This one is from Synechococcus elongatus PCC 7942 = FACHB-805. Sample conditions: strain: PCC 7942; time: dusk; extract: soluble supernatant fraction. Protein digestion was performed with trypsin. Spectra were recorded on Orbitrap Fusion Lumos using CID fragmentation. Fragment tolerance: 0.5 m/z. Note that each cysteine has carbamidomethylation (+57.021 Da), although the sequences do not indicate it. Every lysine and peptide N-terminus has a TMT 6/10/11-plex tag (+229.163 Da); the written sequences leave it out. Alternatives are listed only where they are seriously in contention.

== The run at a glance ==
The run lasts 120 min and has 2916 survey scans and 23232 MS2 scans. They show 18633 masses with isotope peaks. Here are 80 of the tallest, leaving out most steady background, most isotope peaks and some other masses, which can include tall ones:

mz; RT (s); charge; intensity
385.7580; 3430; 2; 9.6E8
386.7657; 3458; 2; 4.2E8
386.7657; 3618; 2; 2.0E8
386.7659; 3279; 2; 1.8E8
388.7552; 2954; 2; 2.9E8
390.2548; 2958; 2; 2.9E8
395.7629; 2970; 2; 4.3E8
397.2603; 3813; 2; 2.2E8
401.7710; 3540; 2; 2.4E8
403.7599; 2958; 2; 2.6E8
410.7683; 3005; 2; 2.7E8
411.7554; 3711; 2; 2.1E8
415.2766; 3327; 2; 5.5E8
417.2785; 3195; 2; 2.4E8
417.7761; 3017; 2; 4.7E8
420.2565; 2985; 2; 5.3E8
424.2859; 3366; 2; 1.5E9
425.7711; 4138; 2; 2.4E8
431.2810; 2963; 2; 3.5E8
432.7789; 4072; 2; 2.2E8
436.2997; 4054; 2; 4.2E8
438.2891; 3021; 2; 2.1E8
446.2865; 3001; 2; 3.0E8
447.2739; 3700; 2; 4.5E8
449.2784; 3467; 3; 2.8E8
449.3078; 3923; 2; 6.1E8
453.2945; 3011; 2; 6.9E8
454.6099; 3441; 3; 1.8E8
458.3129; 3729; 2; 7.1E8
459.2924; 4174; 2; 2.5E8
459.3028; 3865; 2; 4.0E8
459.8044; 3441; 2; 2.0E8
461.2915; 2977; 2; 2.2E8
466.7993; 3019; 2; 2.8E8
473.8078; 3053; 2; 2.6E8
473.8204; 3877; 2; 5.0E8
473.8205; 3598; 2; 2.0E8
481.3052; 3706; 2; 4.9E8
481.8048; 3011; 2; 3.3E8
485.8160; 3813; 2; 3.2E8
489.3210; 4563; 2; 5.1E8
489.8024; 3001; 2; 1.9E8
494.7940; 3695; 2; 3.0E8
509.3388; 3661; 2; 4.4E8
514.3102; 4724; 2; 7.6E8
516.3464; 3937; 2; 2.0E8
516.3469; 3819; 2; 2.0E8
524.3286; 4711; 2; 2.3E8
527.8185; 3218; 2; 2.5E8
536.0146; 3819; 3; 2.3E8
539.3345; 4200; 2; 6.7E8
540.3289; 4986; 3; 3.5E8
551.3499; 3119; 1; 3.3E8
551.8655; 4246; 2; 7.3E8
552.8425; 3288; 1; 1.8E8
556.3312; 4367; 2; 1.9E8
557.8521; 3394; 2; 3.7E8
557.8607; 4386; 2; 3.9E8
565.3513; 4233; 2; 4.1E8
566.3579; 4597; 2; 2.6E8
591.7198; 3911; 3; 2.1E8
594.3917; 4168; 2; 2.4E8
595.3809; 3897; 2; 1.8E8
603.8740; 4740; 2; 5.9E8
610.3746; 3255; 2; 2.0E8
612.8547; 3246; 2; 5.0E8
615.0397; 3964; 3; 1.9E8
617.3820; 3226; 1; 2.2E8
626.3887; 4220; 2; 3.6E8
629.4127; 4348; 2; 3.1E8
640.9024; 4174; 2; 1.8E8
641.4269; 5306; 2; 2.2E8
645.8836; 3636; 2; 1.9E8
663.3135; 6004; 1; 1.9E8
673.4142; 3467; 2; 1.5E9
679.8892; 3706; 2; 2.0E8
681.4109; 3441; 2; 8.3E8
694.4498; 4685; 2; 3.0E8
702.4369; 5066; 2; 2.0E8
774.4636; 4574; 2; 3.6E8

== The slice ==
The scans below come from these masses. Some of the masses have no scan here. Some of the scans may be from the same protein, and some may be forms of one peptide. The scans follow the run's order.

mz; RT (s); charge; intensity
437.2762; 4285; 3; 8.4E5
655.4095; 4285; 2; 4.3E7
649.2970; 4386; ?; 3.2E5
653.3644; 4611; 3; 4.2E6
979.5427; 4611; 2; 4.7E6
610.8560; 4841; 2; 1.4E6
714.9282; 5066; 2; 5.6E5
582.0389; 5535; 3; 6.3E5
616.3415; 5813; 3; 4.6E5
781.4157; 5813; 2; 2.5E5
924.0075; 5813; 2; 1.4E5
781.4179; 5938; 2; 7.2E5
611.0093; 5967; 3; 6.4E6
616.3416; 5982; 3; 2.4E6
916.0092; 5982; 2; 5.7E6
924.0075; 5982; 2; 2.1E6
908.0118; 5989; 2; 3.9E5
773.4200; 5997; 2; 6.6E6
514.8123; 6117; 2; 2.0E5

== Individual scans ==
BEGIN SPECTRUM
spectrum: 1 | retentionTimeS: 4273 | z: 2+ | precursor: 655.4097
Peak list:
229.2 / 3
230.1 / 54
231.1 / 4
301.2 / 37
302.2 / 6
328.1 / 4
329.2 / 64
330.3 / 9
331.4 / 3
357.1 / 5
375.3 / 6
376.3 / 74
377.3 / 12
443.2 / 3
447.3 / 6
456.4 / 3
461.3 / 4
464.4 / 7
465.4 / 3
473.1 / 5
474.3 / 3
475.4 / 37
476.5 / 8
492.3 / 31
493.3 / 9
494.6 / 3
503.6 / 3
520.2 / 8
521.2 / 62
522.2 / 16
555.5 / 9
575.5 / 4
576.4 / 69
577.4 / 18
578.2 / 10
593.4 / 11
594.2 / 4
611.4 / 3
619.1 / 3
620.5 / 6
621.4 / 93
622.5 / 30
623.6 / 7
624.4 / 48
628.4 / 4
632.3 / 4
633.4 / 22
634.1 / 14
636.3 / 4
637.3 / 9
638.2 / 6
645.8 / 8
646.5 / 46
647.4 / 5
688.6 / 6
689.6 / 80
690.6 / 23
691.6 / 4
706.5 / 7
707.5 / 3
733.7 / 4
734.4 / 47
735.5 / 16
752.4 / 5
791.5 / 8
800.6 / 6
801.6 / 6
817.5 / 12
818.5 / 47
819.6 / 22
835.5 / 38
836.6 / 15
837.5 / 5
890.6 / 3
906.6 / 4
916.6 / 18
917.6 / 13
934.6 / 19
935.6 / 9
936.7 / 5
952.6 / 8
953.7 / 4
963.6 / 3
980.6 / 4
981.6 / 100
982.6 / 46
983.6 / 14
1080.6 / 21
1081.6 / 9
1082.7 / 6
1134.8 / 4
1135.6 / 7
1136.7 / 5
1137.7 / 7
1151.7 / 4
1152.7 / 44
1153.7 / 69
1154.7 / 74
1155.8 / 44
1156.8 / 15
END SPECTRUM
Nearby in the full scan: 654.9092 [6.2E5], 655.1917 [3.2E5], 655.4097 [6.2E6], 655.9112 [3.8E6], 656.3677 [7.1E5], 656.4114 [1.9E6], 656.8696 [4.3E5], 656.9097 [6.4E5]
Putative peptide: VYELTVK (high, 99%)
Source protein: Malate dehydrogenase (Oxaloacetate decarboxylating) (Synpcc7942_1297, Q31NP2)
Marked peaks:
376.3  y1
475.4  y2
576.4  y3
689.6  y4
818.5  y5
981.6  y6
329.2  b1
492.3  b2
621.4  b3
734.4  b4
835.5  b5
934.6  b6
800.6  y5-H2O
963.6  y6-H2O
817.5  b5-H2O
916.6  b6-H2O
301.2  a1
464.4  a2
593.4  a3
906.6  a6
646.5  precursor-H2O^2+
377.3  y1 iso1
476.5  y2 iso1
493.3  b2 iso1
577.4  y3 iso1
622.5  b3 iso1
690.6  y4 iso1
735.5  b4 iso1
819.6  y5 iso1
836.6  b5 iso1
917.6  b6-H2O iso1
935.6  b6 iso1
982.6  y6 iso1

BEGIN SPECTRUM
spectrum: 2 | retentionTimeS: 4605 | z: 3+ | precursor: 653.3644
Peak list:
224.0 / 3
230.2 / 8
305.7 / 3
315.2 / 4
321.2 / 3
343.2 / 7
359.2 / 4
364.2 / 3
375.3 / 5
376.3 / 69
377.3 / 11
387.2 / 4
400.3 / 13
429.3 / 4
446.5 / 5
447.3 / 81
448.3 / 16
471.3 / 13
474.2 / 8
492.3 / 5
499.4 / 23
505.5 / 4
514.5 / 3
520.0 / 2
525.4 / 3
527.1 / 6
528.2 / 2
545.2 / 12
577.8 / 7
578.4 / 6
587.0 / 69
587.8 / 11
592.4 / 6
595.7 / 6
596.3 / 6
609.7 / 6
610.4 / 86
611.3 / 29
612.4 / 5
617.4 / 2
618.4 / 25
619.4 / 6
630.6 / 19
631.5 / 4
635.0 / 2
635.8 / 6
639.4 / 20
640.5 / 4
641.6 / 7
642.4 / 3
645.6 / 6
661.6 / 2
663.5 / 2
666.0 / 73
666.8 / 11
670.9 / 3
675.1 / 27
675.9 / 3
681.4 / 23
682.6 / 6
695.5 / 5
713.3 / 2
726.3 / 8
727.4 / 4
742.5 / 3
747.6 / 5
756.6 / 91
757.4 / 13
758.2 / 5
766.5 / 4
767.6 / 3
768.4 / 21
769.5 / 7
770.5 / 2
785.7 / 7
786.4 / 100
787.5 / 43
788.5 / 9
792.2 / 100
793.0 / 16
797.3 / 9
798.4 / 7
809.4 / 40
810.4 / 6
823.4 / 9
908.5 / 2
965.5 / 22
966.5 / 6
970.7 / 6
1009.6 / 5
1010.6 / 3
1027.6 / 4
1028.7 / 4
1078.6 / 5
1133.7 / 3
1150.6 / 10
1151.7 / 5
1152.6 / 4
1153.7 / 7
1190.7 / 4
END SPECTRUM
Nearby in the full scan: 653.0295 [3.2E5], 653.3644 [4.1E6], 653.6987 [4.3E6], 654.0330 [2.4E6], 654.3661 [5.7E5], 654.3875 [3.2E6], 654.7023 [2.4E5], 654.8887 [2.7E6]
Putative peptide: ALGFPAPGSYSAYAK (high, 99%)
Source protein: DNA-binding ferritin-like protein (Oxidative damage protectant)-like (Synpcc7942_0109, Q31S28)
Marked peaks:
376.3  y1
447.3  y2
610.4  y3
681.4  y4
768.4  y5
587.0  y9^2+
670.9  y11^2+
471.3  b3
618.4  b4
786.4  b6
1027.6  b9
1190.7  b10
639.4  b11^2+
675.1  b12^2+
756.6  b13^2+
792.2  b14^2+
359.2  y1-NH3
592.4  y3-H2O
1009.6  b9-H2O
630.6  b11-H2O^2+
666.0  b12-H2O^2+
377.3  y1 iso1
448.3  y2 iso1
611.3  y3 iso1
619.4  b4 iso1
682.6  y4 iso1
769.5  y5 iso1
787.5  b6 iso1
1010.6  b9-H2O iso1
1028.7  b9 iso1

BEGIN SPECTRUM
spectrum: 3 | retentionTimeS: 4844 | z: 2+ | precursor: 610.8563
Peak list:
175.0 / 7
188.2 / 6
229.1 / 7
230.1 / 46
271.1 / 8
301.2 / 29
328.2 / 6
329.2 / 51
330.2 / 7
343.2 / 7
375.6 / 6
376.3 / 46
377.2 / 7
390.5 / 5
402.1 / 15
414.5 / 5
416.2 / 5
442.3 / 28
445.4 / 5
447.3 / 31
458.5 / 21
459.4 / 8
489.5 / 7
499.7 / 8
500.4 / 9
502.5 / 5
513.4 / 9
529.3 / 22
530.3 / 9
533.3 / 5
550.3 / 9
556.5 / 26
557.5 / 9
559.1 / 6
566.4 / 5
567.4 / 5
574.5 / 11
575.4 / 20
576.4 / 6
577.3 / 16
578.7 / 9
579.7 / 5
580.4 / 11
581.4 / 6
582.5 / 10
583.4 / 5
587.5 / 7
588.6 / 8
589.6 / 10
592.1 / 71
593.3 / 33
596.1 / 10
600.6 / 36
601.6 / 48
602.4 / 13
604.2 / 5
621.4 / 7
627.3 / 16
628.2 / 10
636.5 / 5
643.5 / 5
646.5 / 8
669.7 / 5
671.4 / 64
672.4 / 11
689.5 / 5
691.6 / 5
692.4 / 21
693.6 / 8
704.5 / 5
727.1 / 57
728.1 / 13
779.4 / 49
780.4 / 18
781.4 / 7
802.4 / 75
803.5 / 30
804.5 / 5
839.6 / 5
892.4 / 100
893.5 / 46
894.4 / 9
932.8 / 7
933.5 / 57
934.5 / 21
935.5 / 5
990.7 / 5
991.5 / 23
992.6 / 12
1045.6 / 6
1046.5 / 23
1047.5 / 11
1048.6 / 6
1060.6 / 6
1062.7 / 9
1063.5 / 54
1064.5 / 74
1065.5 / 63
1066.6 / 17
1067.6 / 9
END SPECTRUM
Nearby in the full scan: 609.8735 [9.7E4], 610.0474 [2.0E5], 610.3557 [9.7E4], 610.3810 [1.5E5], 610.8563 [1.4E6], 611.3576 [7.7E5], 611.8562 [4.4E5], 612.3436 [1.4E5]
Putative peptide: VLSAAMMLR (high, 99%)
Source protein: 3-isopropylmalate dehydrogenase (leuB, Q31N34)
Marked peaks:
175.0  y1
550.3  y4
621.4  y5
692.4  y6
779.4  y7
892.4  y8
329.2  b1
442.3  b2
529.3  b3
671.4  b5
802.4  b6
933.5  b7
1046.5  b8
271.1  y2-NH3
533.3  y4-NH3
604.2  y5-NH3
301.2  a1
601.6  precursor-H2O^2+
530.3  b3 iso1
672.4  b5 iso1
780.4  y7 iso1
803.5  b6 iso1
893.5  y8 iso1
934.5  b7 iso1
1047.5  b8 iso1

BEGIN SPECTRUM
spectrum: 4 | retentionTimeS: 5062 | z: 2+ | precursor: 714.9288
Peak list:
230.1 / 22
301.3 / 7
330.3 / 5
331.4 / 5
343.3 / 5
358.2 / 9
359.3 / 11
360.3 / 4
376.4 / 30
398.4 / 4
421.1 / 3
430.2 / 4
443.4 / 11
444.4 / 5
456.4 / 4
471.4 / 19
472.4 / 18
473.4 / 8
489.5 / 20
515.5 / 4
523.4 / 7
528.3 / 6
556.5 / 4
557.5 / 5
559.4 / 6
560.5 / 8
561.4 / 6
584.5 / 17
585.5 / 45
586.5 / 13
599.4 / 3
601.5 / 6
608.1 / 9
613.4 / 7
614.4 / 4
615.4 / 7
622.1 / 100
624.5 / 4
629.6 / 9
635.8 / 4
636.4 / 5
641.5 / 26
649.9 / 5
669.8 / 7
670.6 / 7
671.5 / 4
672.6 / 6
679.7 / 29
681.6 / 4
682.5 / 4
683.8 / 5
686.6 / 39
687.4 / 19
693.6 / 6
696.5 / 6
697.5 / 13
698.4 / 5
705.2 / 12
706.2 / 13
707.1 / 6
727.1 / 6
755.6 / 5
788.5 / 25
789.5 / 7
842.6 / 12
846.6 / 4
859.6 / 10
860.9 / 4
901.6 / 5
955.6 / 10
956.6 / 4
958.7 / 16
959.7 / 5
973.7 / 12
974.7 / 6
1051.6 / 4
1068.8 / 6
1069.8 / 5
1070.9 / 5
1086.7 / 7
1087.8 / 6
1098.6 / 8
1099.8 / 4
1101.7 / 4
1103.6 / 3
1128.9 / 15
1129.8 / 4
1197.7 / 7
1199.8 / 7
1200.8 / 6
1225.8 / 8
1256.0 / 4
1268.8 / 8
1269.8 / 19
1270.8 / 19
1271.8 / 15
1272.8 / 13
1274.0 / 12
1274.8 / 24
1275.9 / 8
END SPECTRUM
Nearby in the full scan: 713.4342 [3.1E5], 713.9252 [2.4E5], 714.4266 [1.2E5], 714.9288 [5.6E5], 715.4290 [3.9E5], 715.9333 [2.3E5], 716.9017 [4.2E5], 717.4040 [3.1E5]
Putative peptide: AGLGLFANLRPA (high, 99%)
Source protein: 3-isopropylmalate dehydrogenase (leuB, Q31N34)
Marked peaks:
343.3  y3
456.4  y4
788.5  y7
901.6  y8
958.7  y9
1128.9  y11
301.3  b1
358.2  b2
471.4  b3
859.6  b7
973.7  b8
1086.7  b9
622.1  b10^2+
955.6  b8-H2O
1225.8  b10-NH3
330.3  a2
443.4  a3
641.5  b5 or y6
706.2  precursor-H2O^2+
789.5  y7 iso1
959.7  y9 iso1
974.7  b8 iso1
1129.8  y11 iso1

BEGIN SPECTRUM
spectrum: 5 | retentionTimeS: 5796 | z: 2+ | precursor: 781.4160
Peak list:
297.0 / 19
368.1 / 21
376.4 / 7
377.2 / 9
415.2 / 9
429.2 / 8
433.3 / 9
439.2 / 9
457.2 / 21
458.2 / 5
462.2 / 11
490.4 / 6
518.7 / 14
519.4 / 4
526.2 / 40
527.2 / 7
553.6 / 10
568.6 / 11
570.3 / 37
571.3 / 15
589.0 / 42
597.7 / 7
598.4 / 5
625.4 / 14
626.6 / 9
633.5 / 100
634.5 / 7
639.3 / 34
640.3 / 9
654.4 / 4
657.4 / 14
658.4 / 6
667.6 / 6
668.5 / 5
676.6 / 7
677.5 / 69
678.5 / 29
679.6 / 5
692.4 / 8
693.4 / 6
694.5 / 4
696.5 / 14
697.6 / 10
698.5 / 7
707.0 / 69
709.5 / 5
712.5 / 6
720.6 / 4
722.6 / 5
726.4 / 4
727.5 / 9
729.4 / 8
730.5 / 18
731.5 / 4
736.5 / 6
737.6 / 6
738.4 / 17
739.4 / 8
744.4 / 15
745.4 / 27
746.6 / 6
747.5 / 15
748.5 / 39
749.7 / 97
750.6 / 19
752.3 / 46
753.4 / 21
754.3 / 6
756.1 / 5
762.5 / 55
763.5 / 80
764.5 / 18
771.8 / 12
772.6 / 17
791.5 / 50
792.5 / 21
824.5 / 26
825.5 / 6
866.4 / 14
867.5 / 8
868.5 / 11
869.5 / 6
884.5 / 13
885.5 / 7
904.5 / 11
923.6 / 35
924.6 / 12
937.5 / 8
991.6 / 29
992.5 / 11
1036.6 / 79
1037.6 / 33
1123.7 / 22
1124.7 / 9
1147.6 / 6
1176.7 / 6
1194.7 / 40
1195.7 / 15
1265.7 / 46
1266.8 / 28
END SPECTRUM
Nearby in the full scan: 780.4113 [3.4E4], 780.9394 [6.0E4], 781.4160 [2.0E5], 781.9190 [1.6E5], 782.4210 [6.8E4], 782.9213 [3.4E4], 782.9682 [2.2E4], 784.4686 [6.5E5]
Putative peptide: ANPLAQVLSAAM[Oxidation]M (fairly high, 85%); else ANPLAQVLSAAMM[Oxidation] (very low, 15%)
Source protein: 3-isopropylmalate dehydrogenase (leuB, Q31N34)
Marked peaks (best match):
297.0  y2
368.1  y3
439.2  y4
526.2  y5
639.3  y6
738.4  y7
866.4  y8
937.5  y9
1147.6  y11
415.2  b2
625.4  b4
696.5  b5
824.5  b6
923.6  b7
1036.6  b8
1123.7  b9
1194.7  b10
1265.7  b11
1176.7  b10-H2O
772.6  precursor-H2O^2+
527.2  y5 iso1
640.3  y6 iso1
739.4  y7 iso1
825.5  b6 iso1
867.5  y8 iso1
924.6  b7 iso1
1037.6  b8 iso1
1124.7  b9 iso1
1195.7  b10 iso1
1266.8  b11 iso1

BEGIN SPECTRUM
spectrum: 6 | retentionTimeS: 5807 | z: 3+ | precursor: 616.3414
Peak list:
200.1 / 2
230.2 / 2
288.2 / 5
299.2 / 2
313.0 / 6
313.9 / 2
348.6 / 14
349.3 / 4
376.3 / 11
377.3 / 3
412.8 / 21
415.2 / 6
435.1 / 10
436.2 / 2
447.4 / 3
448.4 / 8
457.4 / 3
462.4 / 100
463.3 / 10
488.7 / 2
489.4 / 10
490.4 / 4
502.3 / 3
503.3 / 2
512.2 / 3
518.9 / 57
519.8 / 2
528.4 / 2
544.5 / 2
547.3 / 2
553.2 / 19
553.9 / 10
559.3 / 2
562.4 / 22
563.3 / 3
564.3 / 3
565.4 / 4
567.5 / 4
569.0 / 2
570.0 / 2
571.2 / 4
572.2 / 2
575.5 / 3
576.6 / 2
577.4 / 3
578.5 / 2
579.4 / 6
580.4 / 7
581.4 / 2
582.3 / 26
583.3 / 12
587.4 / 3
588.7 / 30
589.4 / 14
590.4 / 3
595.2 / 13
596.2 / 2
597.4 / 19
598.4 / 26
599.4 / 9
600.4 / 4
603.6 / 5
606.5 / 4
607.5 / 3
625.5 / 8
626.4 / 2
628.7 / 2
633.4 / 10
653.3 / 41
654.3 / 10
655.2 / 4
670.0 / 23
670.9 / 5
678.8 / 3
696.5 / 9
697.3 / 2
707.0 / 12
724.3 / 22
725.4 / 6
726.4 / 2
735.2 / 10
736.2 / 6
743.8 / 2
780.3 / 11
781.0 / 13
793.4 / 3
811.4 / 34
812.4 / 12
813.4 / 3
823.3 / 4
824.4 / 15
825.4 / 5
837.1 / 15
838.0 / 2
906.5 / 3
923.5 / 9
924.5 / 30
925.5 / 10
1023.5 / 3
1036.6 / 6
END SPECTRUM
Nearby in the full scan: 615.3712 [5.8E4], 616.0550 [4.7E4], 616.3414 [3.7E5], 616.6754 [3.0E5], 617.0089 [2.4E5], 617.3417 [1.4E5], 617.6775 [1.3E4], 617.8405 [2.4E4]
Relative to scan 5, the neutral mass is about 285.18 Da heavier. The two peak together, so the shorter may have broken off the longer in the ion source. Shared peaks include scan 5's b2, b4, b5, b6, b7 and b8. Moved by the same mass: that scan's y2 to 582.3 (y4 here), y3 to 653.3 (y5 here), y4 to 724.3 (y6 here), y5 to 811.4 (y7 here), y6 to 924.5 (y8 here).
Putative peptide: ANPLAQVLSAAM[Oxidation]M[Oxidation]LR (high, 99%)
Source protein: 3-isopropylmalate dehydrogenase (leuB, Q31N34)
Marked peaks:
288.2  y2
435.1  y3
582.3  y4
653.3  y5
724.3  y6
811.4  y7
924.5  y8
1023.5  y9
415.2  b2
625.5  b4
696.5  b5
824.4  b6
412.8  b6^2+
923.5  b7
462.4  b7^2+
1036.6  b8
518.9  b8^2+
562.4  b9^2+
633.4  b11^2+
707.0  b12^2+
780.3  b13^2+
837.1  b14^2+
436.2  y3 iso1
583.3  y4 iso1
626.4  b4 iso1
654.3  y5 iso1
697.3  b5 iso1
725.4  y6 iso1
812.4  y7 iso1
825.4  b6 iso1
925.5  y8 iso1

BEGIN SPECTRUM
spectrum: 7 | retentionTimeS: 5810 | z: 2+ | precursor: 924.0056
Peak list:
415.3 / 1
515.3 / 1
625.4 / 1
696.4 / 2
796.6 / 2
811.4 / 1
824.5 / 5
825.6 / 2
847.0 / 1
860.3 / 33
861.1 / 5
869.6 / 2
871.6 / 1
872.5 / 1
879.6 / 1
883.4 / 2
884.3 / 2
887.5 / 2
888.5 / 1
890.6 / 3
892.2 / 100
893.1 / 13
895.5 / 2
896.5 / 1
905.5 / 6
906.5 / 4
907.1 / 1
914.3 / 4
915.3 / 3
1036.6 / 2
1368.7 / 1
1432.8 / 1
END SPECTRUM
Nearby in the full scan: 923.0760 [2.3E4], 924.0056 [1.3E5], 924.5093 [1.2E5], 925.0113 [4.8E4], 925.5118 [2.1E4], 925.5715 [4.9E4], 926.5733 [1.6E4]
Putative peptide: ANPLAQVLSAAM[Oxidation]M[Oxidation]LR (fairly high, 90%)
Source protein: 3-isopropylmalate dehydrogenase (leuB, Q31N34)
Marked peaks:
824.5  b6
1036.6  b8
905.5  b7-H2O
825.6  b6 iso1

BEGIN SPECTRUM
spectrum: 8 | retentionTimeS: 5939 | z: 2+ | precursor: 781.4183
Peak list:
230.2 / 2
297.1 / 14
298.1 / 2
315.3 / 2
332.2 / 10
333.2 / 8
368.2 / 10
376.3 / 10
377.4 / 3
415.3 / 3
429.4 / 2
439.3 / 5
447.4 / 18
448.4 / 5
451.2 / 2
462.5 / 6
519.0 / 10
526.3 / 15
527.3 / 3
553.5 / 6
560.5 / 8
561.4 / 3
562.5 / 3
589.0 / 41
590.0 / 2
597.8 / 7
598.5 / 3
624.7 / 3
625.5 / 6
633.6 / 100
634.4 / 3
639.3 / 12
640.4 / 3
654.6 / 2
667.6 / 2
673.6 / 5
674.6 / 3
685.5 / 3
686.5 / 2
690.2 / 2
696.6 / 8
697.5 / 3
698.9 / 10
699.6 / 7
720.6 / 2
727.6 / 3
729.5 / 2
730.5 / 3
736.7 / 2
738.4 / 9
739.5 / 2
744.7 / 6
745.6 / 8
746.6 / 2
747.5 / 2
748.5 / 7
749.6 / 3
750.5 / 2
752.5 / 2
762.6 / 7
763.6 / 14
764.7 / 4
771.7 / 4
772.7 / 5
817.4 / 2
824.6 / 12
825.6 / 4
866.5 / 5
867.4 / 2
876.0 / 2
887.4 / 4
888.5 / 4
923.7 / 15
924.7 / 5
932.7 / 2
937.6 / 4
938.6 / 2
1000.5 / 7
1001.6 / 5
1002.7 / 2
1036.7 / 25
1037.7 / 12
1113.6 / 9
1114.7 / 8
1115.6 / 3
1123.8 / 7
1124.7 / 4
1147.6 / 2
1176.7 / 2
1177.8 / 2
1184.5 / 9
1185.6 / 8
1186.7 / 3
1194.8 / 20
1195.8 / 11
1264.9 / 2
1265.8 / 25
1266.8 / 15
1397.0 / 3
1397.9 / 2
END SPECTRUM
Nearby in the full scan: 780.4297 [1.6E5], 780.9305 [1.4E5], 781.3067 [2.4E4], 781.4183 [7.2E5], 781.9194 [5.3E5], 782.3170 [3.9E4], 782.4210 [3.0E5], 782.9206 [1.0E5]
Same precursor as scan 5, but 2 min later. A modification may sit on another residue here, which would move the fragments between the two sites. The peaks in common include scan 5's y3, y4, y5, y6, y7, y8, y9 and y11.
Putative peptide: ANPLAQVLSAAMM[Oxidation] (high, 98%)
Source protein: 3-isopropylmalate dehydrogenase (leuB, Q31N34)
Marked peaks:
297.1  y2
368.2  y3
439.3  y4
526.3  y5
639.3  y6
738.4  y7
866.5  y8
937.6  y9
1147.6  y11
415.3  b2
625.5  b4
696.6  b5
824.6  b6
923.7  b7
1036.7  b8
1123.8  b9
1194.8  b10
1265.8  b11
1397.0  b12
1176.7  b10-H2O
527.3  y5 iso1
640.4  y6 iso1
697.5  b5 iso1
739.5  y7 iso1
825.6  b6 iso1
867.4  y8 iso1
924.7  b7 iso1
938.6  y9 iso1
1037.7  b8 iso1
1124.7  b9 iso1
1195.8  b10 iso1
1266.8  b11 iso1
1397.9  b12 iso1

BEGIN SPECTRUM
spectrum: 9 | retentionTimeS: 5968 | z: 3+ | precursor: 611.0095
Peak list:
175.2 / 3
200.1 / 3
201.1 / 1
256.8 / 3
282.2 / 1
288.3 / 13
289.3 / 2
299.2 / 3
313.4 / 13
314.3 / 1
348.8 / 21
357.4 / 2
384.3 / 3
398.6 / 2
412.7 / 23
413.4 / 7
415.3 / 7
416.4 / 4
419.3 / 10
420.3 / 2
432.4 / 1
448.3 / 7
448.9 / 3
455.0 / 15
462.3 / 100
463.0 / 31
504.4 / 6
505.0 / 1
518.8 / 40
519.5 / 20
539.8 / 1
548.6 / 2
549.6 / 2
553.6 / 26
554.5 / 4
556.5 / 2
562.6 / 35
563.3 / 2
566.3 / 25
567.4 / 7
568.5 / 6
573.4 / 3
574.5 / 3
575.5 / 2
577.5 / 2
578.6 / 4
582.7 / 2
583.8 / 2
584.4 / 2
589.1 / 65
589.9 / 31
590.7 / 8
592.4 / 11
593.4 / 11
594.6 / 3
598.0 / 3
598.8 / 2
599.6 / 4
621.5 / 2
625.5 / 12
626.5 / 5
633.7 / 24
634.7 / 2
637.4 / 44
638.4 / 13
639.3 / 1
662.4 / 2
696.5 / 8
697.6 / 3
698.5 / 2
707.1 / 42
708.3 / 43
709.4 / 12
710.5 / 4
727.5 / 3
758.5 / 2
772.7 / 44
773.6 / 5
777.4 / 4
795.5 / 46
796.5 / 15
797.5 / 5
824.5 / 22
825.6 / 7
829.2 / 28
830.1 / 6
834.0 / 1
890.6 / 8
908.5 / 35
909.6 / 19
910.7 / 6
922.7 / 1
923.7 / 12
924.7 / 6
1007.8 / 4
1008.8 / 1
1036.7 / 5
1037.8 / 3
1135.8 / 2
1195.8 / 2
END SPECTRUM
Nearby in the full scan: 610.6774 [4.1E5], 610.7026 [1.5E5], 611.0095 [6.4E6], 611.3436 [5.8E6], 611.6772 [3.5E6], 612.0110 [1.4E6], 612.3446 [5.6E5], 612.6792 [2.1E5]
Against scan 6, this peptide measures about 16.00 Da lighter. Shared peaks include scan 6's b7, b7^2+, b8, b8^2+, b9^2+, b11^2+, b12^2+ and y2. Moved by the same mass, divided by the ion's charge: scan 6's b13^2+ to 772.7, b14^2+ to 829.2, y3 to 419.3, y4 to 566.3, y5 to 637.4.
Putative peptide: ANPLAQVLSAAM[Oxidation]MLR (fairly high, 95%)
Source protein: 3-isopropylmalate dehydrogenase (leuB, Q31N34)
Marked peaks:
175.2  y1
288.3  y2
419.3  y3
566.3  y4
637.4  y5
708.3  y6
795.5  y7
908.5  y8
455.0  y8^2+
504.4  y9^2+
1135.8  y10
415.3  b2
625.5  b4
313.4  b4^2+
696.5  b5
348.8  b5^2+
824.5  b6
923.7  b7
462.3  b7^2+
1036.7  b8
518.8  b8^2+
562.6  b9^2+
598.0  b10^2+
633.7  b11^2+
707.1  b12^2+
772.7  b13^2+
829.2  b14^2+
777.4  y7-H2O
553.6  b9-H2O^2+
589.1  b10-H2O^2+
420.3  y3 iso1
567.4  y4 iso1
626.5  b4 iso1
638.4  y5 iso1
697.6  b5 iso1
709.4  y6 iso1
796.5  y7 iso1
825.6  b6 iso1
909.6  y8 iso1
924.7  b7 iso1
1037.8  b8 iso1

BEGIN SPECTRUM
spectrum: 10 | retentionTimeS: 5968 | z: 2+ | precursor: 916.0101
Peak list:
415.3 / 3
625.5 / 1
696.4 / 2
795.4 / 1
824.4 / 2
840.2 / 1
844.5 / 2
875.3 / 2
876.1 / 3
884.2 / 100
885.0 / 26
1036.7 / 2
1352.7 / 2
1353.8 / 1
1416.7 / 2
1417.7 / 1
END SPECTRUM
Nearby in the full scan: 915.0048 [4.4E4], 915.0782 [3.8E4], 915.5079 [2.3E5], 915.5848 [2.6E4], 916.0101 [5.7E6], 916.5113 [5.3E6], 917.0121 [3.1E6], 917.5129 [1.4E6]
Putative peptide: ANPLAQVLSAAM[Oxidation]MLR (low, 45%); else ANPLAQVLSAAMM[Oxidation]LR (low, 45%)
Source protein: 3-isopropylmalate dehydrogenase (leuB, Q31N34)
Marked peaks (best match):
795.4  y7
1416.7  y13
415.3  b2
625.5  b4
696.4  b5
824.4  b6
1036.7  b8
1417.7  y13 iso1

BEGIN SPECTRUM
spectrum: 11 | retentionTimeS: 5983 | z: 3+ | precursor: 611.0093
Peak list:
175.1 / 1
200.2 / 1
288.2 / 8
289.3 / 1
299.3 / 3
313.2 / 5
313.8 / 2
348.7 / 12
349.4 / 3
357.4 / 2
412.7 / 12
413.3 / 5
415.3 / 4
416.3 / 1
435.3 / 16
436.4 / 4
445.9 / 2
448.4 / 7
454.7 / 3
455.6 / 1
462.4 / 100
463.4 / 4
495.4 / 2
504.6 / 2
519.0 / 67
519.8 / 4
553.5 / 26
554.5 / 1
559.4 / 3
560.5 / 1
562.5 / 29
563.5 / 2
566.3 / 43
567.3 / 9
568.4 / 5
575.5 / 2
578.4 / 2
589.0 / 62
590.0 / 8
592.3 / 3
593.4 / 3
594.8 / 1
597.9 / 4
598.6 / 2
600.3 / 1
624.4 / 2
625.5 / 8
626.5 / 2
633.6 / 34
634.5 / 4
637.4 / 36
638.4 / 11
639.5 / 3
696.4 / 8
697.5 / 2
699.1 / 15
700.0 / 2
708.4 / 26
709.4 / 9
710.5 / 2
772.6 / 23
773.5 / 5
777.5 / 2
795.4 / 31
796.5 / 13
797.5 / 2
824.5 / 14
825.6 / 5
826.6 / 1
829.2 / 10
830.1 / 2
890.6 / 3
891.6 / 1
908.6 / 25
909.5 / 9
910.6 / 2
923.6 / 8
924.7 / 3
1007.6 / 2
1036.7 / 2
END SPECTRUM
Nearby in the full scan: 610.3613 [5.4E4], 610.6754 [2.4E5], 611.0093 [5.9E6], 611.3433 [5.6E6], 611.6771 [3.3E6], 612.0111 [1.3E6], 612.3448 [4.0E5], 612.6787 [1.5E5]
The same precursor as scan 9 and at about the same time. A modification may sit on another residue here, which would move the fragments between the two sites. Recurring here: scan 9's b14^2+, y2, y4, y5, y6, y7, y8 and y8^2+.
Putative peptide: ANPLAQVLSAAMM[Oxidation]LR (high, 98%)
Source protein: 3-isopropylmalate dehydrogenase (leuB, Q31N34)
Marked peaks:
288.2  y2
435.3  y3
566.3  y4
637.4  y5
708.4  y6
795.4  y7
908.6  y8
454.7  y8^2+
1007.6  y9
415.3  b2
625.5  b4
696.4  b5
824.5  b6
923.6  b7
462.4  b7^2+
1036.7  b8
519.0  b8^2+
562.5  b9^2+
597.9  b10^2+
633.6  b11^2+
699.1  b12^2+
772.6  b13^2+
829.2  b14^2+
890.6  y8-H2O
559.4  y10-H2O^2+
553.5  b9-H2O^2+
589.0  b10-H2O^2+
416.3  b2 iso1
436.4  y3 iso1
567.3  y4 iso1
626.5  b4 iso1
638.4  y5 iso1
697.5  b5 iso1
709.4  y6 iso1
796.5  y7 iso1
825.6  b6 iso1
891.6  y8-H2O iso1
909.5  y8 iso1
924.7  b7 iso1

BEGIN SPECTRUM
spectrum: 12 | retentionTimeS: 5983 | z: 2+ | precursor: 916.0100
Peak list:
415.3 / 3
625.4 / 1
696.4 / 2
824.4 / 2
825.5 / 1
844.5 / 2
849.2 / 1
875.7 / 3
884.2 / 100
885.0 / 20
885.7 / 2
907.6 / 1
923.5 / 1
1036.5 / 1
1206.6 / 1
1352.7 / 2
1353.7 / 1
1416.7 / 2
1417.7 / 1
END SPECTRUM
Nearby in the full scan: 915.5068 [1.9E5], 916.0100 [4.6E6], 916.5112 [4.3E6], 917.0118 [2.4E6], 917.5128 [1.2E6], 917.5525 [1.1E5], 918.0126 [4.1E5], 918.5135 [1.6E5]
Putative peptide: ANPLAQVLSAAM[Oxidation]MLR (low, 45%); else ANPLAQVLSAAMM[Oxidation]LR (low, 45%)
Source protein: 3-isopropylmalate dehydrogenase (leuB, Q31N34)
Marked peaks (best match):
415.3  b2
824.4  b6
923.5  b7
825.5  b6 iso1

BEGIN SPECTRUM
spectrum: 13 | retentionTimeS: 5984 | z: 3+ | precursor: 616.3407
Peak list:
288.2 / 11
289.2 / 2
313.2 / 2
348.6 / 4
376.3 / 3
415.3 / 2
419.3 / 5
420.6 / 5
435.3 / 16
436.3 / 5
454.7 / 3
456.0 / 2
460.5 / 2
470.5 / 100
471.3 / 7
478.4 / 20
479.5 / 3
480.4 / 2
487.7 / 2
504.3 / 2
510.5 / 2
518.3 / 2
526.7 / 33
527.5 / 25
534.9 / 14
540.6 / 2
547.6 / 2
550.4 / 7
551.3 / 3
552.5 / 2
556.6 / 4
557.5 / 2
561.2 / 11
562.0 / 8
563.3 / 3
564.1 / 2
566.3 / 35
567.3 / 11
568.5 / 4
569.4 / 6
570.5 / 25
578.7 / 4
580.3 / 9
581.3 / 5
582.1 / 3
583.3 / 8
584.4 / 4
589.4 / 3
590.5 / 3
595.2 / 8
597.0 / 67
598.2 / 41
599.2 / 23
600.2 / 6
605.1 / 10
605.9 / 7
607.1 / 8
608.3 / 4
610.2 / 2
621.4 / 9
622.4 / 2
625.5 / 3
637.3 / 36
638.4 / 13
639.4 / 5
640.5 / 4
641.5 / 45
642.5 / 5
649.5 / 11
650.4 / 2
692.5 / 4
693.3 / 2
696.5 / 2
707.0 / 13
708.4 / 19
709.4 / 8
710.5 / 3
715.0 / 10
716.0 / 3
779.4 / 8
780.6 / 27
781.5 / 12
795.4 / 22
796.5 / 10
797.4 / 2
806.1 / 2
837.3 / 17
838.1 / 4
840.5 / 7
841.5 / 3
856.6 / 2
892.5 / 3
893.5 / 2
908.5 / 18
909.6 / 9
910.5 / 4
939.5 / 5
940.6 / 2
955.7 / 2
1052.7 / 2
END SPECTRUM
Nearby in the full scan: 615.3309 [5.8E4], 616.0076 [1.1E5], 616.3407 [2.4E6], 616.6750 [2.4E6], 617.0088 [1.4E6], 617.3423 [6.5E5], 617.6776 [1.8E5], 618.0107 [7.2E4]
Putative peptide: ANP[Oxidation]LAQVLSAAMM[Oxidation]LR (very low, 20%); else ANP[Oxidation]LAQVLSAAM[Oxidation]MLR (very low, 10%)
Source protein: 3-isopropylmalate dehydrogenase (leuB, Q31N34), if the peptide is right
Marked peaks (best match):
288.2  y2
435.3  y3
566.3  y4
637.3  y5
708.4  y6
795.4  y7
908.5  y8
454.7  y8^2+
415.3  b2
840.5  b6
939.5  b7
470.5  b7^2+
1052.7  b8
526.7  b8^2+
570.5  b9^2+
641.5  b11^2+
707.0  b12^2+
780.6  b13^2+
837.3  b14^2+
597.0  b10-H2O^2+
436.3  y3 iso1
567.3  y4 iso1
638.4  y5 iso1
709.4  y6 iso1
796.5  y7 iso1
841.5  b6 iso1
909.6  y8 iso1
940.6  b7 iso1

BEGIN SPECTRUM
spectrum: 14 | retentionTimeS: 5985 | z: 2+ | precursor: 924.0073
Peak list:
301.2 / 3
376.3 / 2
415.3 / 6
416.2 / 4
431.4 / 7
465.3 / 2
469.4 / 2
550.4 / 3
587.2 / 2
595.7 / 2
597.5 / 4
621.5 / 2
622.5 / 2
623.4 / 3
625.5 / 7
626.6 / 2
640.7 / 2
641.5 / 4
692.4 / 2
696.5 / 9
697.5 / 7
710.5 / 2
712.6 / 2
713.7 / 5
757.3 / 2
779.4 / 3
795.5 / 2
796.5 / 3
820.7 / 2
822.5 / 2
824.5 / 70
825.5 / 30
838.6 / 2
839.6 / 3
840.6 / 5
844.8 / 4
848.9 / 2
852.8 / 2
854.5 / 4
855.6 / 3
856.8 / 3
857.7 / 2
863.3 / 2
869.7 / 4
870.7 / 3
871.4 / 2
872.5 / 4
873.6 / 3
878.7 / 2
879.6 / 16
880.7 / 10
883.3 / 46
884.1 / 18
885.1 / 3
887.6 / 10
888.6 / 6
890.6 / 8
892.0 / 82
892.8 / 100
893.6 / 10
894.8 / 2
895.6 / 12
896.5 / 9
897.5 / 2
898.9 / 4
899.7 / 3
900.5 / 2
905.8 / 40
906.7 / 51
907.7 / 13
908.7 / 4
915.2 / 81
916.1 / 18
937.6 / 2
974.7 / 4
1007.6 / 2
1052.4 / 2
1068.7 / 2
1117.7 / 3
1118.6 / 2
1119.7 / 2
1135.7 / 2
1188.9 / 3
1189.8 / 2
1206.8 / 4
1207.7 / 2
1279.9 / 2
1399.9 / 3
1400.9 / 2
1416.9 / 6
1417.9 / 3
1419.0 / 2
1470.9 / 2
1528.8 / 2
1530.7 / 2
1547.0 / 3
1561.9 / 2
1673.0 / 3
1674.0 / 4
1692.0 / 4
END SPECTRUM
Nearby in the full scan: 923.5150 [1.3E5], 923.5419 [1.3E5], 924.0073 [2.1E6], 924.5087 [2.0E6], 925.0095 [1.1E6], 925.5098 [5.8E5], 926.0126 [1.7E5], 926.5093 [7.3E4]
Putative peptide: ANP[Oxidation]LAQVLSAAM[Oxidation]MLR (very low, 20%); else ANP[Oxidation]LAQVLSAAMM[Oxidation]LR (very low, 10%)
Source protein: 3-isopropylmalate dehydrogenase (leuB, Q31N34), if the peptide is right
Marked peaks (best match):
1007.6  y9
1206.8  y11
301.2  b1
415.3  b2
641.5  b4
712.6  b5
840.6  b6
1673.0  b14
890.6  y8-H2O
1117.7  y10-H2O
623.4  b4-H2O
822.5  b6-H2O
915.2  precursor-H2O^2+
1207.7  y11 iso1
1674.0  b14 iso1

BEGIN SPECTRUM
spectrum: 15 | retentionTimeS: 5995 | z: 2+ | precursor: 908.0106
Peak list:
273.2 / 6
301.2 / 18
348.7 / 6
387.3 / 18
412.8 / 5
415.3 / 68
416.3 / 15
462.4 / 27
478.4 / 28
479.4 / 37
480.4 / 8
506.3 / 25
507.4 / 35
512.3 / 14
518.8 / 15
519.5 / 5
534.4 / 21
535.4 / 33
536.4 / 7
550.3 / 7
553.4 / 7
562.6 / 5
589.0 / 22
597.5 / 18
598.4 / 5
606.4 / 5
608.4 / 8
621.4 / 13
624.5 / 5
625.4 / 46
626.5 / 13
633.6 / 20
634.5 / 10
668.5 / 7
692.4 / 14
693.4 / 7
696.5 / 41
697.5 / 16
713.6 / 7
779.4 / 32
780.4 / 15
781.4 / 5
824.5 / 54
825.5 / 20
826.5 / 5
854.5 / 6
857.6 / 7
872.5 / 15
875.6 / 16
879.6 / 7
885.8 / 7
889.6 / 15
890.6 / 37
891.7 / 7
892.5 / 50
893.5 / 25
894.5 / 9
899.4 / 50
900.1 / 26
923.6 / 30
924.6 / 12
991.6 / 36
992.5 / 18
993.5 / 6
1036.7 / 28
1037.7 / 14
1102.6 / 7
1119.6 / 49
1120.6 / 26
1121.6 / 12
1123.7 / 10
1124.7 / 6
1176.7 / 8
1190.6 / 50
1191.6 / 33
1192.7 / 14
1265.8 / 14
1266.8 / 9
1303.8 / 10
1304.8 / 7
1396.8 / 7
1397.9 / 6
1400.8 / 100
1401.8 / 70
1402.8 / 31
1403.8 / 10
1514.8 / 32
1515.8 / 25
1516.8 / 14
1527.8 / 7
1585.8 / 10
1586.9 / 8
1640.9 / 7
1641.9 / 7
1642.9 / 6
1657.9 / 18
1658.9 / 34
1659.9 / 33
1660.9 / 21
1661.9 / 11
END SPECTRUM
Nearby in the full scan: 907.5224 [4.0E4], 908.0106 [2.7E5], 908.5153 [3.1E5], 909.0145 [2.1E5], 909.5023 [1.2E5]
Compared with scan 11, this peptide measures about 16.00 Da lighter. Shared peaks include that scan's b2, b4, b5, b6, b7 and b8. Moved by the same mass: scan 11's y4 to 550.3, y5 to 621.4, y6 to 692.4, y7 to 779.4, y8 to 892.5.
Putative peptide: ANPLAQVLSAAMMLR (high, 99%)
Source protein: 3-isopropylmalate dehydrogenase (leuB, Q31N34)
Marked peaks:
550.3  y4
621.4  y5
692.4  y6
779.4  y7
892.5  y8
991.6  y9
1119.6  y10
1190.6  y11
1303.8  y12
1400.8  y13
1514.8  y14
301.2  b1
415.3  b2
512.3  b3
625.4  b4
696.5  b5
824.5  b6
923.6  b7
1036.7  b8
1123.7  b9
1265.8  b11
1396.8  b12
1527.8  b13
1640.9  b14
875.6  y8-NH3
1102.6  y10-NH3
608.4  b4-NH3
1176.7  b10-H2O
273.2  a1
387.3  a2
597.5  a4
668.5  a5
899.4  precursor-H2O^2+
416.3  b2 iso1
626.5  b4 iso1
693.4  y6 iso1
697.5  b5 iso1
780.4  y7 iso1
825.5  b6 iso1
893.5  y8 iso1
924.6  b7 iso1
992.5  y9 iso1
1037.7  b8 iso1
1120.6  y10 iso1
1124.7  b9 iso1
1191.6  y11 iso1
1266.8  b11 iso1
1304.8  y12 iso1
1397.9  b12 iso1
1401.8  y13 iso1
1515.8  y14 iso1
1641.9  b14 iso1

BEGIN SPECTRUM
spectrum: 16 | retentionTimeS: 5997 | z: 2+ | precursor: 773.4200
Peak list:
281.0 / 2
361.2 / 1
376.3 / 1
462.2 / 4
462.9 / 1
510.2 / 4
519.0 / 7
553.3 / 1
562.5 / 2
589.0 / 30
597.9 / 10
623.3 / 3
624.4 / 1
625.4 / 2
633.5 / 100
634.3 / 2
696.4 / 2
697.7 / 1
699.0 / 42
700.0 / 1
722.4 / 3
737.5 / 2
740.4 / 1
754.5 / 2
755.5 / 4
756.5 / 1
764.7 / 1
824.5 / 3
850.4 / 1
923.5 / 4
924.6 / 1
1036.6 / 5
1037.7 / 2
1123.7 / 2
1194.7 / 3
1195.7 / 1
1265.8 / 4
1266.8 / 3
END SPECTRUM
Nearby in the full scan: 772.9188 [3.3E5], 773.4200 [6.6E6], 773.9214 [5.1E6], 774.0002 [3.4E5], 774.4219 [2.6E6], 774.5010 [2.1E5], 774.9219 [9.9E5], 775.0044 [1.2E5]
Against scan 5, the neutral mass is about 15.99 Da lighter. The peaks in common include scan 5's b4, b5, b6, b7, b8, b9, b10 and b11. Moved by the same mass: scan 5's y5 to 510.2, y6 to 623.3, y7 to 722.4.
Putative peptide: ANPLAQVLSAAMM (fairly high, 90%)
Source protein: 3-isopropylmalate dehydrogenase (leuB, Q31N34)
Marked peaks:
510.2  y5
623.3  y6
722.4  y7
625.4  b4
696.4  b5
824.5  b6
923.5  b7
1036.6  b8
1123.7  b9
1194.7  b10
597.9  b10^2+
1265.8  b11
624.4  y6 iso1
924.6  b7 iso1
1037.7  b8 iso1
1195.7  b10 iso1
1266.8  b11 iso1

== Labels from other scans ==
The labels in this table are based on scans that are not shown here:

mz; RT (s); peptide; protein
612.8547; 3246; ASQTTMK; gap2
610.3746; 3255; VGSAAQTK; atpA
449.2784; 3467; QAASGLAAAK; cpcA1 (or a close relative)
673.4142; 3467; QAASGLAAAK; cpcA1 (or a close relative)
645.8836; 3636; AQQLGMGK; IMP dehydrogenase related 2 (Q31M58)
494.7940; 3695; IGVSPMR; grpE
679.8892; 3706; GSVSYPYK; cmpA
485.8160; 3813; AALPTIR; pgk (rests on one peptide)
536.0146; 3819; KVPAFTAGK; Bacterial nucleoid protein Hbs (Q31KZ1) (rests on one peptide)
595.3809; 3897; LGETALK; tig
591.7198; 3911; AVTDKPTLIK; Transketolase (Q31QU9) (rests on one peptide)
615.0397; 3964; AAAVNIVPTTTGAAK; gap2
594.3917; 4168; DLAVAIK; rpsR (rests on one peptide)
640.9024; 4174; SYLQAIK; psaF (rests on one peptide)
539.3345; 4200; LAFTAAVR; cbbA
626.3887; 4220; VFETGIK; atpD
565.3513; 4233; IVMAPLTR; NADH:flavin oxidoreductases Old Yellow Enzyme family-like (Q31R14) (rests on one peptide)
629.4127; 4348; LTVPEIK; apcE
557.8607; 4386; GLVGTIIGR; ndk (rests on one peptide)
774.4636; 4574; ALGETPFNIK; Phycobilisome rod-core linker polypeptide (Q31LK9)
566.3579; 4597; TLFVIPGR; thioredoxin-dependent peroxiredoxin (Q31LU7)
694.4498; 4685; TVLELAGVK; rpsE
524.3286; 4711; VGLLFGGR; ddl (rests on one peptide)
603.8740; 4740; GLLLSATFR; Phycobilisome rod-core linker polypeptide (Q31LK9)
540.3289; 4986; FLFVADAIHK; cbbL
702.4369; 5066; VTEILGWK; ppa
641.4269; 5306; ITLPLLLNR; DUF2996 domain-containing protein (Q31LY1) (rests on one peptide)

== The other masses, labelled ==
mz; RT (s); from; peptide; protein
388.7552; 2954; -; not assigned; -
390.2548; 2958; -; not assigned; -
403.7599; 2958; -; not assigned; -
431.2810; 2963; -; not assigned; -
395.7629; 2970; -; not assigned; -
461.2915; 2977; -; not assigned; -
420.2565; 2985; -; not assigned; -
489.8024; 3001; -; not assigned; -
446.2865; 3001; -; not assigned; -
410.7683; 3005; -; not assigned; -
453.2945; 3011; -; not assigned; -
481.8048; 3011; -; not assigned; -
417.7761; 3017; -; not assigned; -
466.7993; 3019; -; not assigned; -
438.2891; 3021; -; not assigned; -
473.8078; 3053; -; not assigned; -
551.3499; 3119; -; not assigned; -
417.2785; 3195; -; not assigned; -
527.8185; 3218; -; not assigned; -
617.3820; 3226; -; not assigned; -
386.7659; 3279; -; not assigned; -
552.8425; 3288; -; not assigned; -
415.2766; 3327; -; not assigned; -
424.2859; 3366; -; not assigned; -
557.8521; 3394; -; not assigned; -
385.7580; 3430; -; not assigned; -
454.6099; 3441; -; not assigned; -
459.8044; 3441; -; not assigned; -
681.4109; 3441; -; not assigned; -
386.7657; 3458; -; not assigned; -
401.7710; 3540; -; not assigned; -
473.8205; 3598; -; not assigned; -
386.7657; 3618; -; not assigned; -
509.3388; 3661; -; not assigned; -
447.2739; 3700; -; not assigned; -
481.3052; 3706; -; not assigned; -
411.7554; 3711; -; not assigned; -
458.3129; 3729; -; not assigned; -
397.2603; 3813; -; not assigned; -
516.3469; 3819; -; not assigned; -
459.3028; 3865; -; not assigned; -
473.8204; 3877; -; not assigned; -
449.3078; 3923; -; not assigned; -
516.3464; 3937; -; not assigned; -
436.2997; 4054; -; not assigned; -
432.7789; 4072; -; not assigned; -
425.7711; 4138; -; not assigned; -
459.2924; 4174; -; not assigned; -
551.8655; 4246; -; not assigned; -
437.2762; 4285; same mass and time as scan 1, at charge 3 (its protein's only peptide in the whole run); VYELTVK; Malate dehydrogenase (Oxaloacetate decarboxylating) (Q31NP2) (rests on one peptide)
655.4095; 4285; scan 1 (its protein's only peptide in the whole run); VYELTVK; Malate dehydrogenase (Oxaloacetate decarboxylating) (Q31NP2) (rests on one peptide)
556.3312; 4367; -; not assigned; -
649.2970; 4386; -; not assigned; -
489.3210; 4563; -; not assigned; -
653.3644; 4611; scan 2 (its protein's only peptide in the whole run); ALGFPAPGSYSAYAK; DNA-binding ferritin-like protein (Oxidative damage protectant)-like (Q31S28) (rests on one peptide)
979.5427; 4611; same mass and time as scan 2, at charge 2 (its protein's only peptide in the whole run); ALGFPAPGSYSAYAK; DNA-binding ferritin-like protein (Oxidative damage protectant)-like (Q31S28) (rests on one peptide)
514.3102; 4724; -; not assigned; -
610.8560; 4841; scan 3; VLSAAMMLR; leuB
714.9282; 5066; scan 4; AGLGLFANLRPA; leuB
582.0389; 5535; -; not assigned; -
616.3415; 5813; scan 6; ANPLAQVLSAAM[Oxidation]M[Oxidation]LR; leuB
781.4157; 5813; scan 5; ANPLAQVLSAAM[Oxidation]M (site uncertain); leuB
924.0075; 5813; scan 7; ANPLAQVLSAAM[Oxidation]M[Oxidation]LR; leuB
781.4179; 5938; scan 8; ANPLAQVLSAAMM[Oxidation]; leuB
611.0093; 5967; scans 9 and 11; ANPLAQVLSAAMM[Oxidation]LR; leuB
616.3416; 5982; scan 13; ANP[Oxidation]LAQVLSAAMM[Oxidation]LR (only a guess); leuB, if the peptide is right
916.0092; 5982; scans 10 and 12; ANPLAQVLSAAM[Oxidation]MLR (site uncertain); leuB
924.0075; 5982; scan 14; ANP[Oxidation]LAQVLSAAM[Oxidation]MLR (only a guess); leuB, if the peptide is right
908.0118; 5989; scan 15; ANPLAQVLSAAMMLR; leuB
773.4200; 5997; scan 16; ANPLAQVLSAAMM; leuB
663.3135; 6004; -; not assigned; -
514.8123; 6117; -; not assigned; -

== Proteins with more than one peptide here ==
- Scans 3, 4, 5, 6, 7, 8, 9, 10, 11, 12, 15 and 16: 4 peptides of 3-isopropylmalate dehydrogenase (leuB, Q31N34). These scans cover residues 99-110 and 295-309 of its 365 residues. Scans 13 and 14 may belong here too.